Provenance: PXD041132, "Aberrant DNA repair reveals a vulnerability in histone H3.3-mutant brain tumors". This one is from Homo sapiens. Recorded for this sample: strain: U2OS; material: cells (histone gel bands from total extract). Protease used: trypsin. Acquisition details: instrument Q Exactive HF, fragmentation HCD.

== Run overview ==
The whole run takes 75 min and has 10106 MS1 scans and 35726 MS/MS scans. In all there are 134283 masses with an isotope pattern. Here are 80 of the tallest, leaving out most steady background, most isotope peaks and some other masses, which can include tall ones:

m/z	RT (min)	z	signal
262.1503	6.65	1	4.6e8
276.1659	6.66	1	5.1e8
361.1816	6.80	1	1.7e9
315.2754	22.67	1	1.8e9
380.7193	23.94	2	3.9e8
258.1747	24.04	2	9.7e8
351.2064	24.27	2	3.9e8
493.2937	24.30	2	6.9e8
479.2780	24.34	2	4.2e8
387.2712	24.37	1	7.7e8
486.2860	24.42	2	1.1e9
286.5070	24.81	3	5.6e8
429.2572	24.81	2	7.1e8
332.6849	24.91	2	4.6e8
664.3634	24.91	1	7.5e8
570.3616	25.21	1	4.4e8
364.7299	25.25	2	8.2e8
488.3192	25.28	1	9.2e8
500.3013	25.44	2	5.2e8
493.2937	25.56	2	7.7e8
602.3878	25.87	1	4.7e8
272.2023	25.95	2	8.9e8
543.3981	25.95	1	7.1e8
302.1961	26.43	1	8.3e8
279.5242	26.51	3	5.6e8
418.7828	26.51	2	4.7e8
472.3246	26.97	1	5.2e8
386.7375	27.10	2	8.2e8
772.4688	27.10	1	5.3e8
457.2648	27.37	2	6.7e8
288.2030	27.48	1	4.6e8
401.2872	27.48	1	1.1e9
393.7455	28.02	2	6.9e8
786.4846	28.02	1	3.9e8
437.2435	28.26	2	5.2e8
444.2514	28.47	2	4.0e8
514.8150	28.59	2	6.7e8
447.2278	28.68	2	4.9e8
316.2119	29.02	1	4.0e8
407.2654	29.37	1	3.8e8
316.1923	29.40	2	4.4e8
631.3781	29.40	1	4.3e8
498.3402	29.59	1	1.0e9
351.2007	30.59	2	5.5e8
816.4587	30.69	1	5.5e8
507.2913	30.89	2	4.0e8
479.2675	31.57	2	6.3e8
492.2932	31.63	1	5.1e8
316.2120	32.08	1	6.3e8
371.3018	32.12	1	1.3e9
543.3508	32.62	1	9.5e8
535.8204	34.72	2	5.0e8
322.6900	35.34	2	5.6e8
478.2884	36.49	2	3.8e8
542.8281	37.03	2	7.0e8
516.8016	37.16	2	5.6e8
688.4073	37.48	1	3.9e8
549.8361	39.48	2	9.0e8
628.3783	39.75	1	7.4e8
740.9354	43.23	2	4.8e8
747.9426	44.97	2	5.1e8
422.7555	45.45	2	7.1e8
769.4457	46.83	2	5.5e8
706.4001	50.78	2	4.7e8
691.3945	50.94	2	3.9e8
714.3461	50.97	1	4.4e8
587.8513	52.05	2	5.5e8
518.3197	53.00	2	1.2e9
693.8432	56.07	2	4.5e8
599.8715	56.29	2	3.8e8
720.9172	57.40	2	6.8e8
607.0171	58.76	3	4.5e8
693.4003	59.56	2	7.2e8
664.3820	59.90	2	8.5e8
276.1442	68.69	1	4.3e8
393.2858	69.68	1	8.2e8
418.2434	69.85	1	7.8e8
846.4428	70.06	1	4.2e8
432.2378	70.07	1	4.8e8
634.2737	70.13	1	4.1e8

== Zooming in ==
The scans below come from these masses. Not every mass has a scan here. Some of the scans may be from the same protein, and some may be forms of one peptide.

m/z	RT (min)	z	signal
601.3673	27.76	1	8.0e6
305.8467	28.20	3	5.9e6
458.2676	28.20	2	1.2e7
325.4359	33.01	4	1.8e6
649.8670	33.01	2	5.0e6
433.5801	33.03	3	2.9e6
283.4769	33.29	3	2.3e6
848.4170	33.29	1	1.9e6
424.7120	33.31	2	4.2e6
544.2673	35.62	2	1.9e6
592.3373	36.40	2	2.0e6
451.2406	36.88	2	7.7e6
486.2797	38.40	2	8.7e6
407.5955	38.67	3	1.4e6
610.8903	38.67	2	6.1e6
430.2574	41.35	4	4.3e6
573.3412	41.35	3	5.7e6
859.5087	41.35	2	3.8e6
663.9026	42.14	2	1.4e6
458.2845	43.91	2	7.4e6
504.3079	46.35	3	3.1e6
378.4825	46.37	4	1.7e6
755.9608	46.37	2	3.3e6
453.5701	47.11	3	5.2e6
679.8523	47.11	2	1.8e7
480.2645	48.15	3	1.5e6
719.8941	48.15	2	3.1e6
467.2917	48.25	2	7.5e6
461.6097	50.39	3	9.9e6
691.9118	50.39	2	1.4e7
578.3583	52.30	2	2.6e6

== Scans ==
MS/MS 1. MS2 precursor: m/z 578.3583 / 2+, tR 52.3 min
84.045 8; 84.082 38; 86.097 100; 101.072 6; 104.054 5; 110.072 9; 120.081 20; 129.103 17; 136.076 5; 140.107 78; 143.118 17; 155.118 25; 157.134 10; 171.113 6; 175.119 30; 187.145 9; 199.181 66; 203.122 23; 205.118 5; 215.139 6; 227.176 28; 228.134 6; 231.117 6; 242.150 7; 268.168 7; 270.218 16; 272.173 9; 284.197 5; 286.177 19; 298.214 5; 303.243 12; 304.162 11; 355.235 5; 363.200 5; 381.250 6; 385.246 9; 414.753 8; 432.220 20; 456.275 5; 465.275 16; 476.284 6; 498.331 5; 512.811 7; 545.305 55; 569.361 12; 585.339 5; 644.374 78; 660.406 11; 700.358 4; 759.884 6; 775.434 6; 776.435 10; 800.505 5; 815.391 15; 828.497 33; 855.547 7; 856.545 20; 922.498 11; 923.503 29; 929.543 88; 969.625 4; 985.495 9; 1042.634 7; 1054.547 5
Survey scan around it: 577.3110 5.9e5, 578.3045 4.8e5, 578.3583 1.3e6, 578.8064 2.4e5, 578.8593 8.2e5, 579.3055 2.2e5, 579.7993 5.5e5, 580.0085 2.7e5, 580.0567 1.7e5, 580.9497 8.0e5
Match: LLTK(prop)VLQER, probability 90%
Peak assignments: 84.045 -> immonium E-H2O, 86.097 -> immonium L/I, 101.072 -> immonium Q, 175.119 -> y1, 187.145 -> internal-LT-CO, 199.181 -> a2, 215.139 -> internal-LT, 227.176 -> b2, 242.150 -> internal-LQ, 268.168 -> internal-TK(prop)-H2O, 284.197 -> internal-K(prop)V, 286.177 -> internal-TK(prop), 304.162 -> y2, 385.246 -> internal-TK(prop)V, 414.753 -> y6²⁺, 432.220 -> y3, 456.275 -> y7-H2O²⁺, 465.275 -> y7²⁺, 498.331 -> internal-LTK(prop)V, 512.811 -> y8-H2O²⁺, 545.305 -> y4, 644.374 -> y5, 828.497 -> y6, 929.543 -> y7, 1042.634 -> y8

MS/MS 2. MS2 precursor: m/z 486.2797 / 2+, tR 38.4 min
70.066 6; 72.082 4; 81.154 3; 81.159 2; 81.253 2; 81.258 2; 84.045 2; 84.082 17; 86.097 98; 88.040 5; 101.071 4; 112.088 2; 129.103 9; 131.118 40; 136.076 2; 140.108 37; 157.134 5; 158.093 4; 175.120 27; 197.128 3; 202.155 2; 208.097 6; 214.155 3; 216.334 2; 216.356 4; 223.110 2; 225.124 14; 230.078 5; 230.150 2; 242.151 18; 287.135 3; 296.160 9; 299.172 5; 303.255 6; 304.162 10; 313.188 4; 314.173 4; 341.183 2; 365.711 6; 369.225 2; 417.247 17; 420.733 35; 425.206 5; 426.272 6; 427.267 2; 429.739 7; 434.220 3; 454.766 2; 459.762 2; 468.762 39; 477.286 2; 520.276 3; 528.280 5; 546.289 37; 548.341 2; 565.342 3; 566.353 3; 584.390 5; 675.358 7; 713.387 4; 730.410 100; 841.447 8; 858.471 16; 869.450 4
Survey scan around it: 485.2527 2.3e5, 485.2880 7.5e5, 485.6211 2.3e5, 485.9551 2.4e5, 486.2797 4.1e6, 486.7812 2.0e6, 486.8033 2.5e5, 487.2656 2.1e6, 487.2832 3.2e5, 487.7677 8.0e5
Match: LQK(prop)EIER, probability 90%
Peak assignments: 84.045 -> immonium E-H2O, 86.097 -> immonium L/I, 101.071 -> immonium Q, 112.088 -> immonium R-NH3, 158.093 -> y1-NH3, 175.120 -> y1, 214.155 -> a2, 225.124 -> b2-NH3, 242.151 -> b2, 287.135 -> y2-NH3, 296.160 -> internal-K(prop)E-H2O, 304.162 -> y2, 313.188 -> internal-QK(prop), 314.173 -> internal-K(prop)E, 365.711 -> y5²⁺, 417.247 -> y3, 420.733 -> y6-H2O²⁺, 426.272 -> b3, 429.739 -> y6²⁺, 528.280 -> y4-H2O, 546.289 -> y4, 713.387 -> y5-NH3, 730.410 -> y5, 841.447 -> y6-NH3, 858.471 -> y6

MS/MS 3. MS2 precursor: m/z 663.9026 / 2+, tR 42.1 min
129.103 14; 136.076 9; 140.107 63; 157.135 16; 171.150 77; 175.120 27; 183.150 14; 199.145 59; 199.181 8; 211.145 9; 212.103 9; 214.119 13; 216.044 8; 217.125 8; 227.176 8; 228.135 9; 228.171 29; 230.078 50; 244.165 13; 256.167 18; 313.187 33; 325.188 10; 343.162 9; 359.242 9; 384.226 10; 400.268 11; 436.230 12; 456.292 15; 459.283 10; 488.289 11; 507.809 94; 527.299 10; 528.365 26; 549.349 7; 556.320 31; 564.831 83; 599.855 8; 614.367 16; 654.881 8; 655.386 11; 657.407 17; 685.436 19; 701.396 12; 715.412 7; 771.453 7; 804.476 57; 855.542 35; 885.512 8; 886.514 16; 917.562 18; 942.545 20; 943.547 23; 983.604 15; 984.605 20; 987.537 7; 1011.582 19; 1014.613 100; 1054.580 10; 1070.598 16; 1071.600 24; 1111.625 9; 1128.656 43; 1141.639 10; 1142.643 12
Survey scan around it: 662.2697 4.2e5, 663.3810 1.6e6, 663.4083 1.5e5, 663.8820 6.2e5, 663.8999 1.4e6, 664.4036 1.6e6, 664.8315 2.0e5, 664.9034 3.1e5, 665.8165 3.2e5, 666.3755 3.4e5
Match: VVNPLFEKRPK, probability 90%
Peak assignments: 129.103 -> y1-H2O, 171.150 -> a2, 183.150 -> internal-PL-CO, 199.145 -> b2, 211.145 -> internal-PL, 212.103 -> internal-NP, 214.119 -> internal-VN, 244.165 -> y2, 313.187 -> b3, 325.188 -> internal-NPL, 400.268 -> y3, 459.283 -> y7²⁺, 507.809 -> y8²⁺, 528.365 -> y4, 556.320 -> y9-NH3²⁺, 564.831 -> y9²⁺, 614.367 -> y10²⁺, 655.386 -> parent-NH3²⁺, 657.407 -> y5, 771.453 -> internal-PLFEKR, 804.476 -> y6, 917.562 -> y7, 1014.613 -> y8, 1111.625 -> y9-NH3, 1128.656 -> y9

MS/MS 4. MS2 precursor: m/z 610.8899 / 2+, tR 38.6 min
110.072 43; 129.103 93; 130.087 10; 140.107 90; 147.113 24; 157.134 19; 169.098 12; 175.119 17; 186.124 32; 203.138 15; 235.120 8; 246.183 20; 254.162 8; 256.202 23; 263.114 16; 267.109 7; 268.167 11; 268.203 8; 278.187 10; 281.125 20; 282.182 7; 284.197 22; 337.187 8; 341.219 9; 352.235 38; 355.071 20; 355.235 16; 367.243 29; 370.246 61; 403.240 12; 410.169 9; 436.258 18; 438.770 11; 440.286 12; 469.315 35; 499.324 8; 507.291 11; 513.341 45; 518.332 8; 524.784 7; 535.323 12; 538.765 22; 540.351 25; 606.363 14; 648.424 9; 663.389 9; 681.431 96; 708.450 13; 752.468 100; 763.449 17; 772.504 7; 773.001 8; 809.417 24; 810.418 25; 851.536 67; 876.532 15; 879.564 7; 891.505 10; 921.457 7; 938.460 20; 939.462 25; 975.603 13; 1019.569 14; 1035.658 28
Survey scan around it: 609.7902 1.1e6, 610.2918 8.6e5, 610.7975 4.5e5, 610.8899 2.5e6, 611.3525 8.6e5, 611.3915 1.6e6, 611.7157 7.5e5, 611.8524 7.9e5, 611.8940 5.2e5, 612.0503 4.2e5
Match: GKK(prop)VAPAPAVVK, probability 90%
Peak assignments: 129.103 -> y1-H2O, 130.087 -> y1-NH3, 147.113 -> y1, 169.098 -> b2-NH3, 186.124 -> b2, 246.183 -> y2, 256.202 -> internal-K(prop)V-CO, 268.167 -> internal-VAP, 284.197 -> internal-K(prop)V, 337.187 -> internal-APAP, 341.219 -> y7²⁺, 352.235 -> b3-H2O, 355.235 -> internal-K(prop)VA, 370.246 -> b3, 436.258 -> internal-PAPAV, 438.770 -> b9²⁺, 469.315 -> b4, 513.341 -> y5, 518.332 -> y10²⁺, 535.323 -> internal-PAPAVV, 540.351 -> b5, 681.431 -> y7, 752.468 -> y8, 851.536 -> y9, 876.532 -> b9, 975.603 -> b10, 1035.658 -> y10

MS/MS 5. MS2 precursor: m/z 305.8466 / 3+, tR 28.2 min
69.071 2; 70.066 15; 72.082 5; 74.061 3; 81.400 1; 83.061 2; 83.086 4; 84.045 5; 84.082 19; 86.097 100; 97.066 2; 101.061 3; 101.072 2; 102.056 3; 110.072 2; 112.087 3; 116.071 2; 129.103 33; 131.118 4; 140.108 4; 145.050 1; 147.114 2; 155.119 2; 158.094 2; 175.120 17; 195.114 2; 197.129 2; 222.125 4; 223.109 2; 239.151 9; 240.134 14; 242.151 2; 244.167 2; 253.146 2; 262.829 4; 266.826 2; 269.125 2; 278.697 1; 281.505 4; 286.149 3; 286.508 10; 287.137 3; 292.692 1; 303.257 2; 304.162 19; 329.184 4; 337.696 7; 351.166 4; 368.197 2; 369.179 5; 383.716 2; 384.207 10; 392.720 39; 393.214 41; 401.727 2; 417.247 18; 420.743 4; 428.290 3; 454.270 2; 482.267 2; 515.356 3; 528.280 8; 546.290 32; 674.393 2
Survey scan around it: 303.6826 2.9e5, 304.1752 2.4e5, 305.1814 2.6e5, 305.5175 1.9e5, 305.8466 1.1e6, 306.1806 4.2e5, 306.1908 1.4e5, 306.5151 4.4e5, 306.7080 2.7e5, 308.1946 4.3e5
Against scan 2, the neutral mass is about 56.03 Da lighter. Shared peaks include that scan's b2, y1, y2, y3 and y4. Moved by the same mass, divided by the ion's charge: that scan's y5²⁺ to 337.696, y6²⁺ to 401.727.
Match: LQKEIER, probability 98%
Peak assignments: 84.045 -> immonium E-H2O, 84.082 -> immonium K-NH3, 86.097 -> immonium L/I, 101.072 -> immonium Q, 102.056 -> immonium E, 112.087 -> immonium R-NH3, 158.094 -> y1-NH3, 175.120 -> y1, 242.151 -> b2, 286.149 -> y2-H2O, 287.137 -> y2-NH3, 304.162 -> y2, 329.184 -> y5-NH3²⁺, 337.696 -> y5²⁺, 392.720 -> y6-H2O²⁺, 393.214 -> y6-NH3²⁺, 401.727 -> y6²⁺, 417.247 -> y3, 482.267 -> b4-NH3, 528.280 -> y4-H2O, 546.290 -> y4

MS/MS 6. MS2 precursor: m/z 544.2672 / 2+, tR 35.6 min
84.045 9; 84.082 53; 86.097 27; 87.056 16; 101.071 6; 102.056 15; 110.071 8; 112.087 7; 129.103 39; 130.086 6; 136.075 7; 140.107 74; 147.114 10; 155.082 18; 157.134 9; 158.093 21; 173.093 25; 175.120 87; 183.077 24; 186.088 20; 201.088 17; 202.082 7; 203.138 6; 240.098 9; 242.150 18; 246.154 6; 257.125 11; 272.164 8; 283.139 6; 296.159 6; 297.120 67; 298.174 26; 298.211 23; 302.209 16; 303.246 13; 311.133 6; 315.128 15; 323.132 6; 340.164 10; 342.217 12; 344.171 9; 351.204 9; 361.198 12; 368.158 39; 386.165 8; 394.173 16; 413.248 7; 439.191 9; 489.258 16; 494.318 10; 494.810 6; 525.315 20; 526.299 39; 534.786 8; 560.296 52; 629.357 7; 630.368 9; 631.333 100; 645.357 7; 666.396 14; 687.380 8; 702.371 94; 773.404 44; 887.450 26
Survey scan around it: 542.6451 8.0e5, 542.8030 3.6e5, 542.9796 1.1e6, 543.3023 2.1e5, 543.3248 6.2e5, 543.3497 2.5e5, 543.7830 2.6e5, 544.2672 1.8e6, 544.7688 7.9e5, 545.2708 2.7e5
Match: EANAAAAQWR, probability 99%
Peak assignments: 84.045 -> immonium E-H2O, 87.056 -> immonium N, 101.071 -> immonium Q, 102.056 -> a1, 112.087 -> immonium R-NH3, 158.093 -> y1-NH3, 173.093 -> a2, 175.120 -> y1, 183.077 -> b2-H2O, 186.088 -> internal-AN, 201.088 -> b2, 257.125 -> internal-ANA, 297.120 -> b3-H2O, 315.128 -> b3, 344.171 -> y2-NH3, 361.198 -> y2, 368.158 -> b4-H2O, 386.165 -> b4, 439.191 -> b5-H2O, 489.258 -> y3, 560.296 -> y4, 631.333 -> y5, 702.371 -> y6, 773.404 -> y7, 887.450 -> y8

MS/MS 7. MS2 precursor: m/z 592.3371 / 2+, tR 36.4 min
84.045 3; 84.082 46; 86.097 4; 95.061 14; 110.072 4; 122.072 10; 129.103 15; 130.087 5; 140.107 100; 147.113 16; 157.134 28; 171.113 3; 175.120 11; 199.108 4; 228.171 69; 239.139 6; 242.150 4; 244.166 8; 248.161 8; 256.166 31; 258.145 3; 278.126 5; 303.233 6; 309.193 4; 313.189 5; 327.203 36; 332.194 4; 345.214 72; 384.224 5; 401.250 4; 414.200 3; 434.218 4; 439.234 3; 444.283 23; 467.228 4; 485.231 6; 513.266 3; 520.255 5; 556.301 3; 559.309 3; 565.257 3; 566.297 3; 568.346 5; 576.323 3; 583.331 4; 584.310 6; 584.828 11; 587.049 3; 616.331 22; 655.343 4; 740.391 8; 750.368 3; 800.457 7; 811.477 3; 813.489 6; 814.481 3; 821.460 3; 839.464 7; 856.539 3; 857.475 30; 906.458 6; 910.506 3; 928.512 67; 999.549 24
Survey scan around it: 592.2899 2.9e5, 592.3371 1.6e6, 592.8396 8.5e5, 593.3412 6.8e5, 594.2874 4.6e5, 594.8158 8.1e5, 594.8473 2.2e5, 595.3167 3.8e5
Match: K(prop)AAGK(prop)GDVPTK, probability 75% or (prop)-KAAGK(prop)GDVPTK, probability 10%
Too few site-determining ions to place the modification firmly.
Peak assignments (first sequence): 84.082 -> immonium K-NH3, 129.103 -> y1-H2O, 130.087 -> y1-NH3, 147.113 -> y1, 157.134 -> a1, 171.113 -> internal-PT-CO, 199.108 -> internal-PT, 228.171 -> a2, 239.139 -> b2-NH3, 242.150 -> internal-GK(prop), 248.161 -> y2, 256.166 -> b2, 309.193 -> b3-H2O, 313.189 -> b6²⁺, 327.203 -> b3, 345.214 -> y3, 384.224 -> b4, 414.200 -> internal-GK(prop)GD, 444.283 -> y4, 559.309 -> y5, 568.346 -> b5, 583.331 -> parent-H2O²⁺, 616.331 -> y6, 740.391 -> b7, 800.457 -> y7, 821.460 -> b8-H2O, 839.464 -> b8, 857.475 -> y8, 910.506 -> y9-H2O, 928.512 -> y9, 999.549 -> y10

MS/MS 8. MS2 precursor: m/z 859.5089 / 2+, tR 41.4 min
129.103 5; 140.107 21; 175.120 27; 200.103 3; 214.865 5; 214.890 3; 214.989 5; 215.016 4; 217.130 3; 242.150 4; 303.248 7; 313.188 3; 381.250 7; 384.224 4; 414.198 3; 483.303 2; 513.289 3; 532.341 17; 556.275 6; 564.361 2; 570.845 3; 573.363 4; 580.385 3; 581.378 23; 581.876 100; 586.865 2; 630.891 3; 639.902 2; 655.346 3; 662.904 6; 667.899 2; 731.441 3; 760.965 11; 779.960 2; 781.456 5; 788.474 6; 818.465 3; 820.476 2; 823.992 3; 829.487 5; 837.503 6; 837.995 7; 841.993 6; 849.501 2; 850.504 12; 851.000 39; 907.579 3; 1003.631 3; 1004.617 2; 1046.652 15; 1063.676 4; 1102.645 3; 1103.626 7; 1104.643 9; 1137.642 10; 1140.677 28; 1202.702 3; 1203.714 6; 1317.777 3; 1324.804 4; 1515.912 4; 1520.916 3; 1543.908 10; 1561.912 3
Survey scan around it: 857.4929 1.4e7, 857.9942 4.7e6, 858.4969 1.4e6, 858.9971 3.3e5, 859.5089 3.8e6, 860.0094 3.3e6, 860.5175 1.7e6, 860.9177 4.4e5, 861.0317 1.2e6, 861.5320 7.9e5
Match: AAGK(prop)GDVPTKRPPVLR, probability 90%
Peak assignments: 175.120 -> y1, 200.103 -> b3, 242.150 -> internal-GK(prop), 313.188 -> internal-AGK(prop), 384.224 -> b4, 414.198 -> internal-GK(prop)GD, 483.303 -> internal-PTKR, 532.341 -> y9²⁺, 556.275 -> b6, 573.363 -> y10-NH3²⁺, 581.378 -> y5, 581.876 -> y10²⁺, 655.346 -> b7, 667.899 -> y12²⁺, 779.960 -> y14-NH3²⁺, 788.474 -> y14²⁺, 823.992 -> y15²⁺, 850.504 -> parent-H2O²⁺, 851.000 -> parent-NH3²⁺, 1046.652 -> y9-NH3, 1063.676 -> y9, 1137.642 -> b11, 1317.777 -> y12-NH3, 1515.912 -> a15, 1543.908 -> b15

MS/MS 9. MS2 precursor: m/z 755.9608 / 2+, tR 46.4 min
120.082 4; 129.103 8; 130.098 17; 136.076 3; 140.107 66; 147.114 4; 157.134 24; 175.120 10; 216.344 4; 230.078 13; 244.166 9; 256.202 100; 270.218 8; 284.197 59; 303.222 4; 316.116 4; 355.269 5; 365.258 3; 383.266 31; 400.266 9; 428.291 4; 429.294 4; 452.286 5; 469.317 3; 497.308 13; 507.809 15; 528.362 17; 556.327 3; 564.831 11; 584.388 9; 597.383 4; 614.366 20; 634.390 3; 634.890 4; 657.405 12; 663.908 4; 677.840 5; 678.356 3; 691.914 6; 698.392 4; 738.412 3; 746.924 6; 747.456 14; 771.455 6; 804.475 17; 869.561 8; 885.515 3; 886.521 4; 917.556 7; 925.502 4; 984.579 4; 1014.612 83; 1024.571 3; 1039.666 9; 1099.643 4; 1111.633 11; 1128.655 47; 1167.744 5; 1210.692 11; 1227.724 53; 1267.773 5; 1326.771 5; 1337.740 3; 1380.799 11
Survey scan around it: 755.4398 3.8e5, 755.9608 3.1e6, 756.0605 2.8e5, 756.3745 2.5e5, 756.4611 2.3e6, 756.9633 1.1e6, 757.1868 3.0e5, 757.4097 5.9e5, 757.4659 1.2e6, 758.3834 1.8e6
Relative to scan 3, this peptide measures about 184.12 Da heavier. Shared peaks include scan 3's y5, y6, y7, y8, y8²⁺, y9, y9²⁺ and y10²⁺. Moved by the same mass: scan 3's b2 to 383.266 (b3 here), b3 to 497.308 (b4 here).
Match: K(prop)VVNPLFEKRPK, probability 90%
Peak assignments: 120.082 -> immonium F, 129.103 -> y1-H2O, 147.114 -> y1, 157.134 -> a1, 244.166 -> y2, 256.202 -> a2, 284.197 -> b2, 355.269 -> a3, 365.258 -> b3-H2O, 383.266 -> b3, 400.266 -> y3, 469.317 -> a4, 497.308 -> b4, 507.809 -> y8²⁺, 528.362 -> y4, 556.327 -> b9²⁺, 564.831 -> y9²⁺, 614.366 -> y10²⁺, 657.405 -> y5, 771.455 -> internal-PLFEKR, 804.475 -> y6, 917.556 -> y7, 1014.612 -> y8, 1128.655 -> y9, 1210.692 -> y10-NH3, 1227.724 -> y10

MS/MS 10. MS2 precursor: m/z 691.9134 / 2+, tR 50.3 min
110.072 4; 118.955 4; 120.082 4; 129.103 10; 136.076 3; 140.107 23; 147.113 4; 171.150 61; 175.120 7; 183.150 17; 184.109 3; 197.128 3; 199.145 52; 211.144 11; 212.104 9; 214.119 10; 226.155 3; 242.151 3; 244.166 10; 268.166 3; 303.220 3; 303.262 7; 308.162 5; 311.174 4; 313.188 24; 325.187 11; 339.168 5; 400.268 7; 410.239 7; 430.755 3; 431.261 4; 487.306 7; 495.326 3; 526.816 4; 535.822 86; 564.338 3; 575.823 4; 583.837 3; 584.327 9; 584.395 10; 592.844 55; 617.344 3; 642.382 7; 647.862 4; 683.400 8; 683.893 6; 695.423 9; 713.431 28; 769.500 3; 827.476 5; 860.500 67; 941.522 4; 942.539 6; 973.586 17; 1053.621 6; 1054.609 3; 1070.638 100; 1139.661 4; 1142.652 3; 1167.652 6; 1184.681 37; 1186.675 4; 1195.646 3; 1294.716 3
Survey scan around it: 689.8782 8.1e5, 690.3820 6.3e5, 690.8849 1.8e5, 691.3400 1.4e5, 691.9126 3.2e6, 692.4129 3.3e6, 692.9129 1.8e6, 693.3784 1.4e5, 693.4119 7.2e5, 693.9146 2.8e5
Against scan 3, this peptide measures about 56.02 Da heavier. Recurring here: scan 3's b2, b3, y2 and y3. Moved by the same mass: that scan's y4 to 584.395, y5 to 713.431, y6 to 860.500, y7 to 973.586, y8 to 1070.638.
Match: VVNPLFEK(prop)RPK, probability 90%
Peak assignments: 120.082 -> immonium F, 129.103 -> y1-H2O, 147.113 -> y1, 171.150 -> a2, 183.150 -> internal-PL-CO, 184.109 -> internal-NP-CO, 199.145 -> b2, 211.144 -> internal-PL, 212.104 -> internal-NP, 214.119 -> internal-VN, 226.155 -> y2-H2O, 244.166 -> y2, 311.174 -> internal-VNP, 313.188 -> b3, 325.187 -> internal-NPL, 400.268 -> y3, 410.239 -> b4, 430.755 -> y6²⁺, 526.816 -> y8-H2O²⁺, 535.822 -> y8²⁺, 583.837 -> y9-H2O²⁺, 584.327 -> y9-NH3²⁺, 584.395 -> y4, 592.844 -> y9²⁺, 617.344 -> internal-FEK(prop)R, 642.382 -> y10²⁺, 683.400 -> parent-NH3²⁺, 695.423 -> y5-H2O, 713.431 -> y5, 827.476 -> internal-PLFEK(prop)R, 860.500 -> y6, 973.586 -> y7, 1053.621 -> y8-NH3, 1070.638 -> y8, 1139.661 -> b9, 1167.652 -> y9-NH3, 1184.681 -> y9

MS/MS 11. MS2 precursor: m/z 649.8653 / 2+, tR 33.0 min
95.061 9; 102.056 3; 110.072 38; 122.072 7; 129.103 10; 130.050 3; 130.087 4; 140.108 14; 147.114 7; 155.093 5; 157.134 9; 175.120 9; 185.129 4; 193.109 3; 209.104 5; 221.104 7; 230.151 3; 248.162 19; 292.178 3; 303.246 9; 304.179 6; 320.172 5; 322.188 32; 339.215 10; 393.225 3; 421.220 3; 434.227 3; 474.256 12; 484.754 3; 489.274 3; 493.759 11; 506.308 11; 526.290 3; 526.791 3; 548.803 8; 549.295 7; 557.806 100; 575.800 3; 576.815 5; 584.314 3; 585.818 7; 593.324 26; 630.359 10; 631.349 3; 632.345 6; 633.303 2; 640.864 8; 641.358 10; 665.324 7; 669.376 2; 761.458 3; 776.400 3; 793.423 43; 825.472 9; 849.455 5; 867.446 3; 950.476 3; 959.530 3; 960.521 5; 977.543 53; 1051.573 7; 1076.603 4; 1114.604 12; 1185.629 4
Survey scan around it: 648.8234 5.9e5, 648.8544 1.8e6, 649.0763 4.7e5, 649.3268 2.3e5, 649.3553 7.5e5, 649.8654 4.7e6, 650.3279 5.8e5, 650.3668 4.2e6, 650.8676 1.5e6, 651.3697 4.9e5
Match: LAHK(prop)YRPETK, probability 90%
Peak assignments: 102.056 -> immonium E, 110.072 -> immonium H, 129.103 -> y1-H2O, 130.087 -> y1-NH3, 147.114 -> y1, 157.134 -> a2, 185.129 -> b2, 209.104 -> internal-AH, 230.151 -> y2-H2O, 248.162 -> y2, 292.178 -> internal-YR-CO, 304.179 -> b3-H2O, 320.172 -> internal-YR, 322.188 -> b3, 393.225 -> internal-AHK(prop), 474.256 -> y4, 489.274 -> y7²⁺, 506.308 -> b4, 526.290 -> b8²⁺, 526.791 -> b8²⁺ 13C, 548.803 -> y8-H2O²⁺, 549.295 -> y8-NH3²⁺, 557.806 -> y8²⁺, 576.815 -> b9²⁺, 584.314 -> y9-H2O²⁺, 593.324 -> y9²⁺, 630.359 -> y5, 640.864 -> parent-H2O²⁺, 641.358 -> parent-NH3²⁺, 669.376 -> b5, 776.400 -> y6-NH3, 793.423 -> y6, 825.472 -> b6, 959.530 -> y7-H2O, 960.521 -> y7-NH3, 977.543 -> y7, 1051.573 -> b8, 1114.604 -> y8

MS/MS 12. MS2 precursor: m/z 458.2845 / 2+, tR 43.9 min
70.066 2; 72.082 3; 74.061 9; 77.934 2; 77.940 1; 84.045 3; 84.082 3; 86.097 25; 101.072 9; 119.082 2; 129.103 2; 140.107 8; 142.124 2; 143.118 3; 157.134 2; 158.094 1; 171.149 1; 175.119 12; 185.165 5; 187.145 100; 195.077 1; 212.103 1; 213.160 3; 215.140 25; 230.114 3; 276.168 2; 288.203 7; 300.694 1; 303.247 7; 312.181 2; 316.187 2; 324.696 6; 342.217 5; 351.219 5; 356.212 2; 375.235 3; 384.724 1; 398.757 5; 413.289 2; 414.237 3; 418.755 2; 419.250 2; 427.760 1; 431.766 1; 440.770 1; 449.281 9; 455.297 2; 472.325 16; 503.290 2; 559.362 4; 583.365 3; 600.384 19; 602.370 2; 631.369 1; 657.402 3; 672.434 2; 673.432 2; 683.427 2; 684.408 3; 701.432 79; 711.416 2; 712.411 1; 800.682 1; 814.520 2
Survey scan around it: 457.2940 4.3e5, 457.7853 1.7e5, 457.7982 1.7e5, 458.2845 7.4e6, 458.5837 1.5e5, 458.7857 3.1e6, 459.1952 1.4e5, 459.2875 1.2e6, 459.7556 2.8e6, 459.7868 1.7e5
Match: TLTQK(prop)LR, probability 90%
Peak assignments: 74.061 -> a1, 84.045 -> immonium Q-NH3, 86.097 -> immonium L/I, 101.072 -> immonium Q, 158.094 -> y1-NH3, 175.119 -> y1, 187.145 -> a2, 212.103 -> internal-TQ-H2O, 215.140 -> b2, 230.114 -> internal-TQ, 288.203 -> y2, 300.694 -> y4²⁺, 316.187 -> b3, 342.217 -> y5-H2O²⁺, 351.219 -> y5²⁺, 398.757 -> y6-H2O²⁺, 414.237 -> internal-TQK(prop), 449.281 -> parent-H2O²⁺, 455.297 -> y3-NH3, 472.325 -> y3, 600.384 -> y4, 683.427 -> y5-H2O, 684.408 -> y5-NH3, 701.432 -> y5, 814.520 -> y6

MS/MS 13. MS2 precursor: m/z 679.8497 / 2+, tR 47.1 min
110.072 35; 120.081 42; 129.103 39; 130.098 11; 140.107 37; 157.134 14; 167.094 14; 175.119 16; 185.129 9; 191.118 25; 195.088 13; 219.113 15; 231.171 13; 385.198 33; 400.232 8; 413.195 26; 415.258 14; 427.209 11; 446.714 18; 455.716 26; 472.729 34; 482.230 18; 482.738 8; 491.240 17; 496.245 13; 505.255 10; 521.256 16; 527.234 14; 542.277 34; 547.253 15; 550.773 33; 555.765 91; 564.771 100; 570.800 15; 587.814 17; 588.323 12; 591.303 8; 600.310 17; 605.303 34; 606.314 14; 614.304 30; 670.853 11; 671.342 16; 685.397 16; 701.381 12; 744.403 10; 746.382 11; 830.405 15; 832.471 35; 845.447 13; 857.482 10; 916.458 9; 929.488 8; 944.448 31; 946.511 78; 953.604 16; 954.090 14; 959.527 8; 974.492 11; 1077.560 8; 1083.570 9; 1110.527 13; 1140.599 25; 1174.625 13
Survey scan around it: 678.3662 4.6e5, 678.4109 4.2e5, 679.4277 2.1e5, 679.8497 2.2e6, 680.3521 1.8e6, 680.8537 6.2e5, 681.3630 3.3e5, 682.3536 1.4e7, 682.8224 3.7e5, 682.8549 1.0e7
Match: FAGHNFRNPSVL, probability 99%
Peak assignments: 110.072 -> immonium H, 120.081 -> immonium F, 167.094 -> internal-GH-CO, 191.118 -> a2, 195.088 -> internal-GH, 219.113 -> b2, 231.171 -> y2, 385.198 -> a4, 413.195 -> b4, 415.258 -> y4, 472.729 -> b8²⁺, 521.256 -> b9²⁺, 527.234 -> b5, 555.765 -> b10-H2O²⁺, 564.771 -> b10²⁺, 570.800 -> y10²⁺, 605.303 -> b11-H2O²⁺, 606.314 -> y11²⁺, 614.304 -> b11²⁺, 670.853 -> parent-H2O²⁺, 671.342 -> parent-NH3²⁺, 685.397 -> y6, 830.405 -> b7, 832.471 -> y7, 916.458 -> a8, 929.488 -> y8-NH3, 944.448 -> b8, 946.511 -> y8, 1083.570 -> y9, 1110.527 -> b10-H2O, 1140.599 -> y10

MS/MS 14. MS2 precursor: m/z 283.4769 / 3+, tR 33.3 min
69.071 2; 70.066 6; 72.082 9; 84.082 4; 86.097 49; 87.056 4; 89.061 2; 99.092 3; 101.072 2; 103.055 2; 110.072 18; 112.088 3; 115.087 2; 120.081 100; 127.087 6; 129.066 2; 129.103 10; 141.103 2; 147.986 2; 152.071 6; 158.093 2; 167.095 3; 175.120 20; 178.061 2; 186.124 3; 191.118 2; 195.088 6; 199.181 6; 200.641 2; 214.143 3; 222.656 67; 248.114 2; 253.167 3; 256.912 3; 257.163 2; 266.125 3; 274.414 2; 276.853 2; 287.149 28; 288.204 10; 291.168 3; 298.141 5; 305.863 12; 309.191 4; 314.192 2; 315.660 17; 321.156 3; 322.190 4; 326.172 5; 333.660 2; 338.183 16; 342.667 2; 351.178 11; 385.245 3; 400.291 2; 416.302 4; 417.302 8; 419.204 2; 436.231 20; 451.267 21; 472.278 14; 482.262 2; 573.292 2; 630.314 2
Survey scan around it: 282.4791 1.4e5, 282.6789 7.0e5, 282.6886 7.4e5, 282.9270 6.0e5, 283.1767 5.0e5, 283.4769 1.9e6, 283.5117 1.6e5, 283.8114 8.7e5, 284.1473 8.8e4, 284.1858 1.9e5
Compared with scan 13, this peptide measures about 510.28 Da lighter. Moved by the same mass: scan 13's y6 to 175.120 (y1 here), y7 to 322.190 (y2 here), y8 to 436.231 (y3 here), y9 to 573.292 (y4 here), y10 to 630.314 (y5 here).
Match: FAGHNFR, probability 99%
Peak assignments: 87.056 -> immonium N, 101.072 -> internal-AG-CO, 110.072 -> immonium H, 112.088 -> immonium R-NH3, 120.081 -> immonium F, 129.066 -> internal-AG, 158.093 -> y1-NH3, 167.095 -> internal-GH-CO, 175.120 -> y1, 191.118 -> a2, 195.088 -> internal-GH, 266.125 -> internal-AGH, 287.149 -> y4²⁺, 315.660 -> y5²⁺, 322.190 -> y2, 342.667 -> y6-NH3²⁺, 351.178 -> y6²⁺, 419.204 -> y3-NH3, 436.231 -> y3, 573.292 -> y4, 630.314 -> y5

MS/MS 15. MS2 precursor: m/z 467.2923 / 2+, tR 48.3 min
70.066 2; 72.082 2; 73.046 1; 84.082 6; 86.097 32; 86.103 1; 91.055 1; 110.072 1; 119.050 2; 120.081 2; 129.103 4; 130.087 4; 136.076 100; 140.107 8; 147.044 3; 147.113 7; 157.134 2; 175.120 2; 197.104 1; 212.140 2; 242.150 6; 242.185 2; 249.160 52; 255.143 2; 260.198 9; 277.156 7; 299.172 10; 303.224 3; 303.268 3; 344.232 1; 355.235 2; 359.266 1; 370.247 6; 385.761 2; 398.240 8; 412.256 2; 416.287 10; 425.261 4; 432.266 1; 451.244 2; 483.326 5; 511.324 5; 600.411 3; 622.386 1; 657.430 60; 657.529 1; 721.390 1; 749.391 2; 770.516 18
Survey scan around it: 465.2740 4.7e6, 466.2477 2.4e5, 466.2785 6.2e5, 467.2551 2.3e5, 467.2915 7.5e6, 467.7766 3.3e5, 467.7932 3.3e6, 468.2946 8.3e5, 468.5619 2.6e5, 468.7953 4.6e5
Match: YLGK(prop)GVLK, probability 90%
Peak assignments: 72.082 -> immonium V, 84.082 -> immonium K-NH3, 86.097 -> immonium L/I, 129.103 -> y1-H2O, 130.087 -> y1-NH3, 136.076 -> immonium Y, 147.113 -> y1, 242.150 -> internal-GK(prop), 242.185 -> y2-H2O, 249.160 -> a2, 260.198 -> y2, 277.156 -> b2, 299.172 -> internal-GK(prop)G, 355.235 -> internal-LGK(prop), 359.266 -> y3, 385.761 -> y7²⁺, 398.240 -> internal-GK(prop)GV, 412.256 -> internal-LGK(prop)G, 416.287 -> y4, 600.411 -> y5, 657.430 -> y6, 770.516 -> y7

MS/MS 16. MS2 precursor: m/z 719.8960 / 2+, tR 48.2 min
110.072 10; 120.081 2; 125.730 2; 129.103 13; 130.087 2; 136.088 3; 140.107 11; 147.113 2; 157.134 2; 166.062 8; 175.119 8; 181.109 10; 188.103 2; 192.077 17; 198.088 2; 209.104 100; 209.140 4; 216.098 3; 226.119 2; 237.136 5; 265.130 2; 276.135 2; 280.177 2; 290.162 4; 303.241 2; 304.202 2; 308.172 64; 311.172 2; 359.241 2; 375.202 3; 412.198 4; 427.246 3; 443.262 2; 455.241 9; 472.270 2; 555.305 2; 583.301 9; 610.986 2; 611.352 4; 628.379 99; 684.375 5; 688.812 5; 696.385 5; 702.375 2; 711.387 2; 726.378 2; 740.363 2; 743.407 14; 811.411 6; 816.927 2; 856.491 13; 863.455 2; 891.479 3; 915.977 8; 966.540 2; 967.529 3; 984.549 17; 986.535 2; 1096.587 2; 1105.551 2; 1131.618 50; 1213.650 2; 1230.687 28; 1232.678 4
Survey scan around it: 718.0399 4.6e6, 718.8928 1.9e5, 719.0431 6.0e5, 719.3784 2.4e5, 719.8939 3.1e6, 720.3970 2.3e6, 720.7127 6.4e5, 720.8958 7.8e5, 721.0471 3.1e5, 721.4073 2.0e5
Match: AHVFQIDPATK(prop)R, probability 90%
Peak assignments: 110.072 -> immonium H, 120.081 -> immonium F, 175.119 -> y1, 181.109 -> a2, 209.104 -> b2, 209.140 -> internal-HV-CO, 237.136 -> internal-HV, 276.135 -> internal-FQ, 280.177 -> a3, 290.162 -> b3-H2O, 308.172 -> b3, 359.241 -> y2, 375.202 -> internal-VFQ, 427.246 -> a4, 443.262 -> y3-NH3, 455.241 -> b4, 555.305 -> a5, 583.301 -> b5, 611.352 -> y5-NH3, 628.379 -> y5, 684.375 -> y11²⁺, 696.385 -> b6, 711.387 -> parent-NH3²⁺, 726.378 -> y6-NH3, 743.407 -> y6, 811.411 -> b7, 856.491 -> y7, 966.540 -> y8-H2O, 967.529 -> y8-NH3, 984.549 -> y8, 1131.618 -> y9, 1213.650 -> y10-NH3, 1230.687 -> y10

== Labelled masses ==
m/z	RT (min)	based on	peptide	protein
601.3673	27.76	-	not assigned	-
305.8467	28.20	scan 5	LQKEIER	ATP5IF1 (or a close relative)
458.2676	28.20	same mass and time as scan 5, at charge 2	LQKEIER	ATP5IF1 (or a close relative)
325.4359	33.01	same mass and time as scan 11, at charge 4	LAHK(prop)YRPETK	RPL7A
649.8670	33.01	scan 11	LAHK(prop)YRPETK	RPL7A
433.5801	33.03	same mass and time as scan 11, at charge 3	LAHK(prop)YRPETK	RPL7A
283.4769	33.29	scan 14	FAGHNFR	ENO2
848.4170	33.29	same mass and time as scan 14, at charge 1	FAGHNFR	ENO2
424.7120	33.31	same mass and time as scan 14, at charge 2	FAGHNFR	ENO2
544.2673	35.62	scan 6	EANAAAAQWR	HOMER3
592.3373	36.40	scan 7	K(prop)AAGK(prop)GDVPTK (site uncertain)	RPL7A
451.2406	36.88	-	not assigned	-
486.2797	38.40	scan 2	LQK(prop)EIER	ATP5IF1 (or a close relative)
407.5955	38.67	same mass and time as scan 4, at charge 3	GKK(prop)VAPAPAVVK	RPL7A
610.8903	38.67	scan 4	GKK(prop)VAPAPAVVK	RPL7A
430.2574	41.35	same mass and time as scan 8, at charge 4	AAGK(prop)GDVPTKRPPVLR	RPL7A
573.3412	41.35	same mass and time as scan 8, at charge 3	AAGK(prop)GDVPTKRPPVLR	RPL7A
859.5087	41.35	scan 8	AAGK(prop)GDVPTKRPPVLR	RPL7A
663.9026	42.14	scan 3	VVNPLFEKRPK	RPL7A
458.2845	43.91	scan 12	TLTQK(prop)LR	NIFK
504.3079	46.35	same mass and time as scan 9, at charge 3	K(prop)VVNPLFEKRPK	RPL7A
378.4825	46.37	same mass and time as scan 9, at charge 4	K(prop)VVNPLFEKRPK	RPL7A
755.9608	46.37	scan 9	K(prop)VVNPLFEKRPK	RPL7A
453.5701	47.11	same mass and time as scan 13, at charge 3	FAGHNFRNPSVL	ENO2
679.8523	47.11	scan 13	FAGHNFRNPSVL	ENO2
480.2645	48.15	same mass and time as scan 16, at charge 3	AHVFQIDPATK(prop)R	HOMER3
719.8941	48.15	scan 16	AHVFQIDPATK(prop)R	HOMER3
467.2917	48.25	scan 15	YLGK(prop)GVLK	ENO2 (or a close relative)
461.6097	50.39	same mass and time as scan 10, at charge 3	VVNPLFEK(prop)RPK	RPL7A
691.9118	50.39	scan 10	VVNPLFEK(prop)RPK	RPL7A
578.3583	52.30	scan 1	LLTK(prop)VLQER	DHODH

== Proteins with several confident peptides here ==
- Scans 3, 4, 7, 8, 9, 10 and 11: 6 peptides of Large ribosomal subunit protein eL8 (RPL7A, P62424). These scans cover residues 9-20, 26-37, 98-107 and 121-137 of its 266 residues.
- Scans 6 and 16: 2 peptides of Homer protein homolog 3 (HOMER3, Q9NSC5). These scans cover residues 14-25 and 205-214 of its 361 residues.
- Scans 13, 14 and 15: 3 peptides of Gamma-enolase (ENO2, P09104). These scans cover residues 57-64 and 423-434 of its 434 residues. 1 of the peptides could also come from a close relative.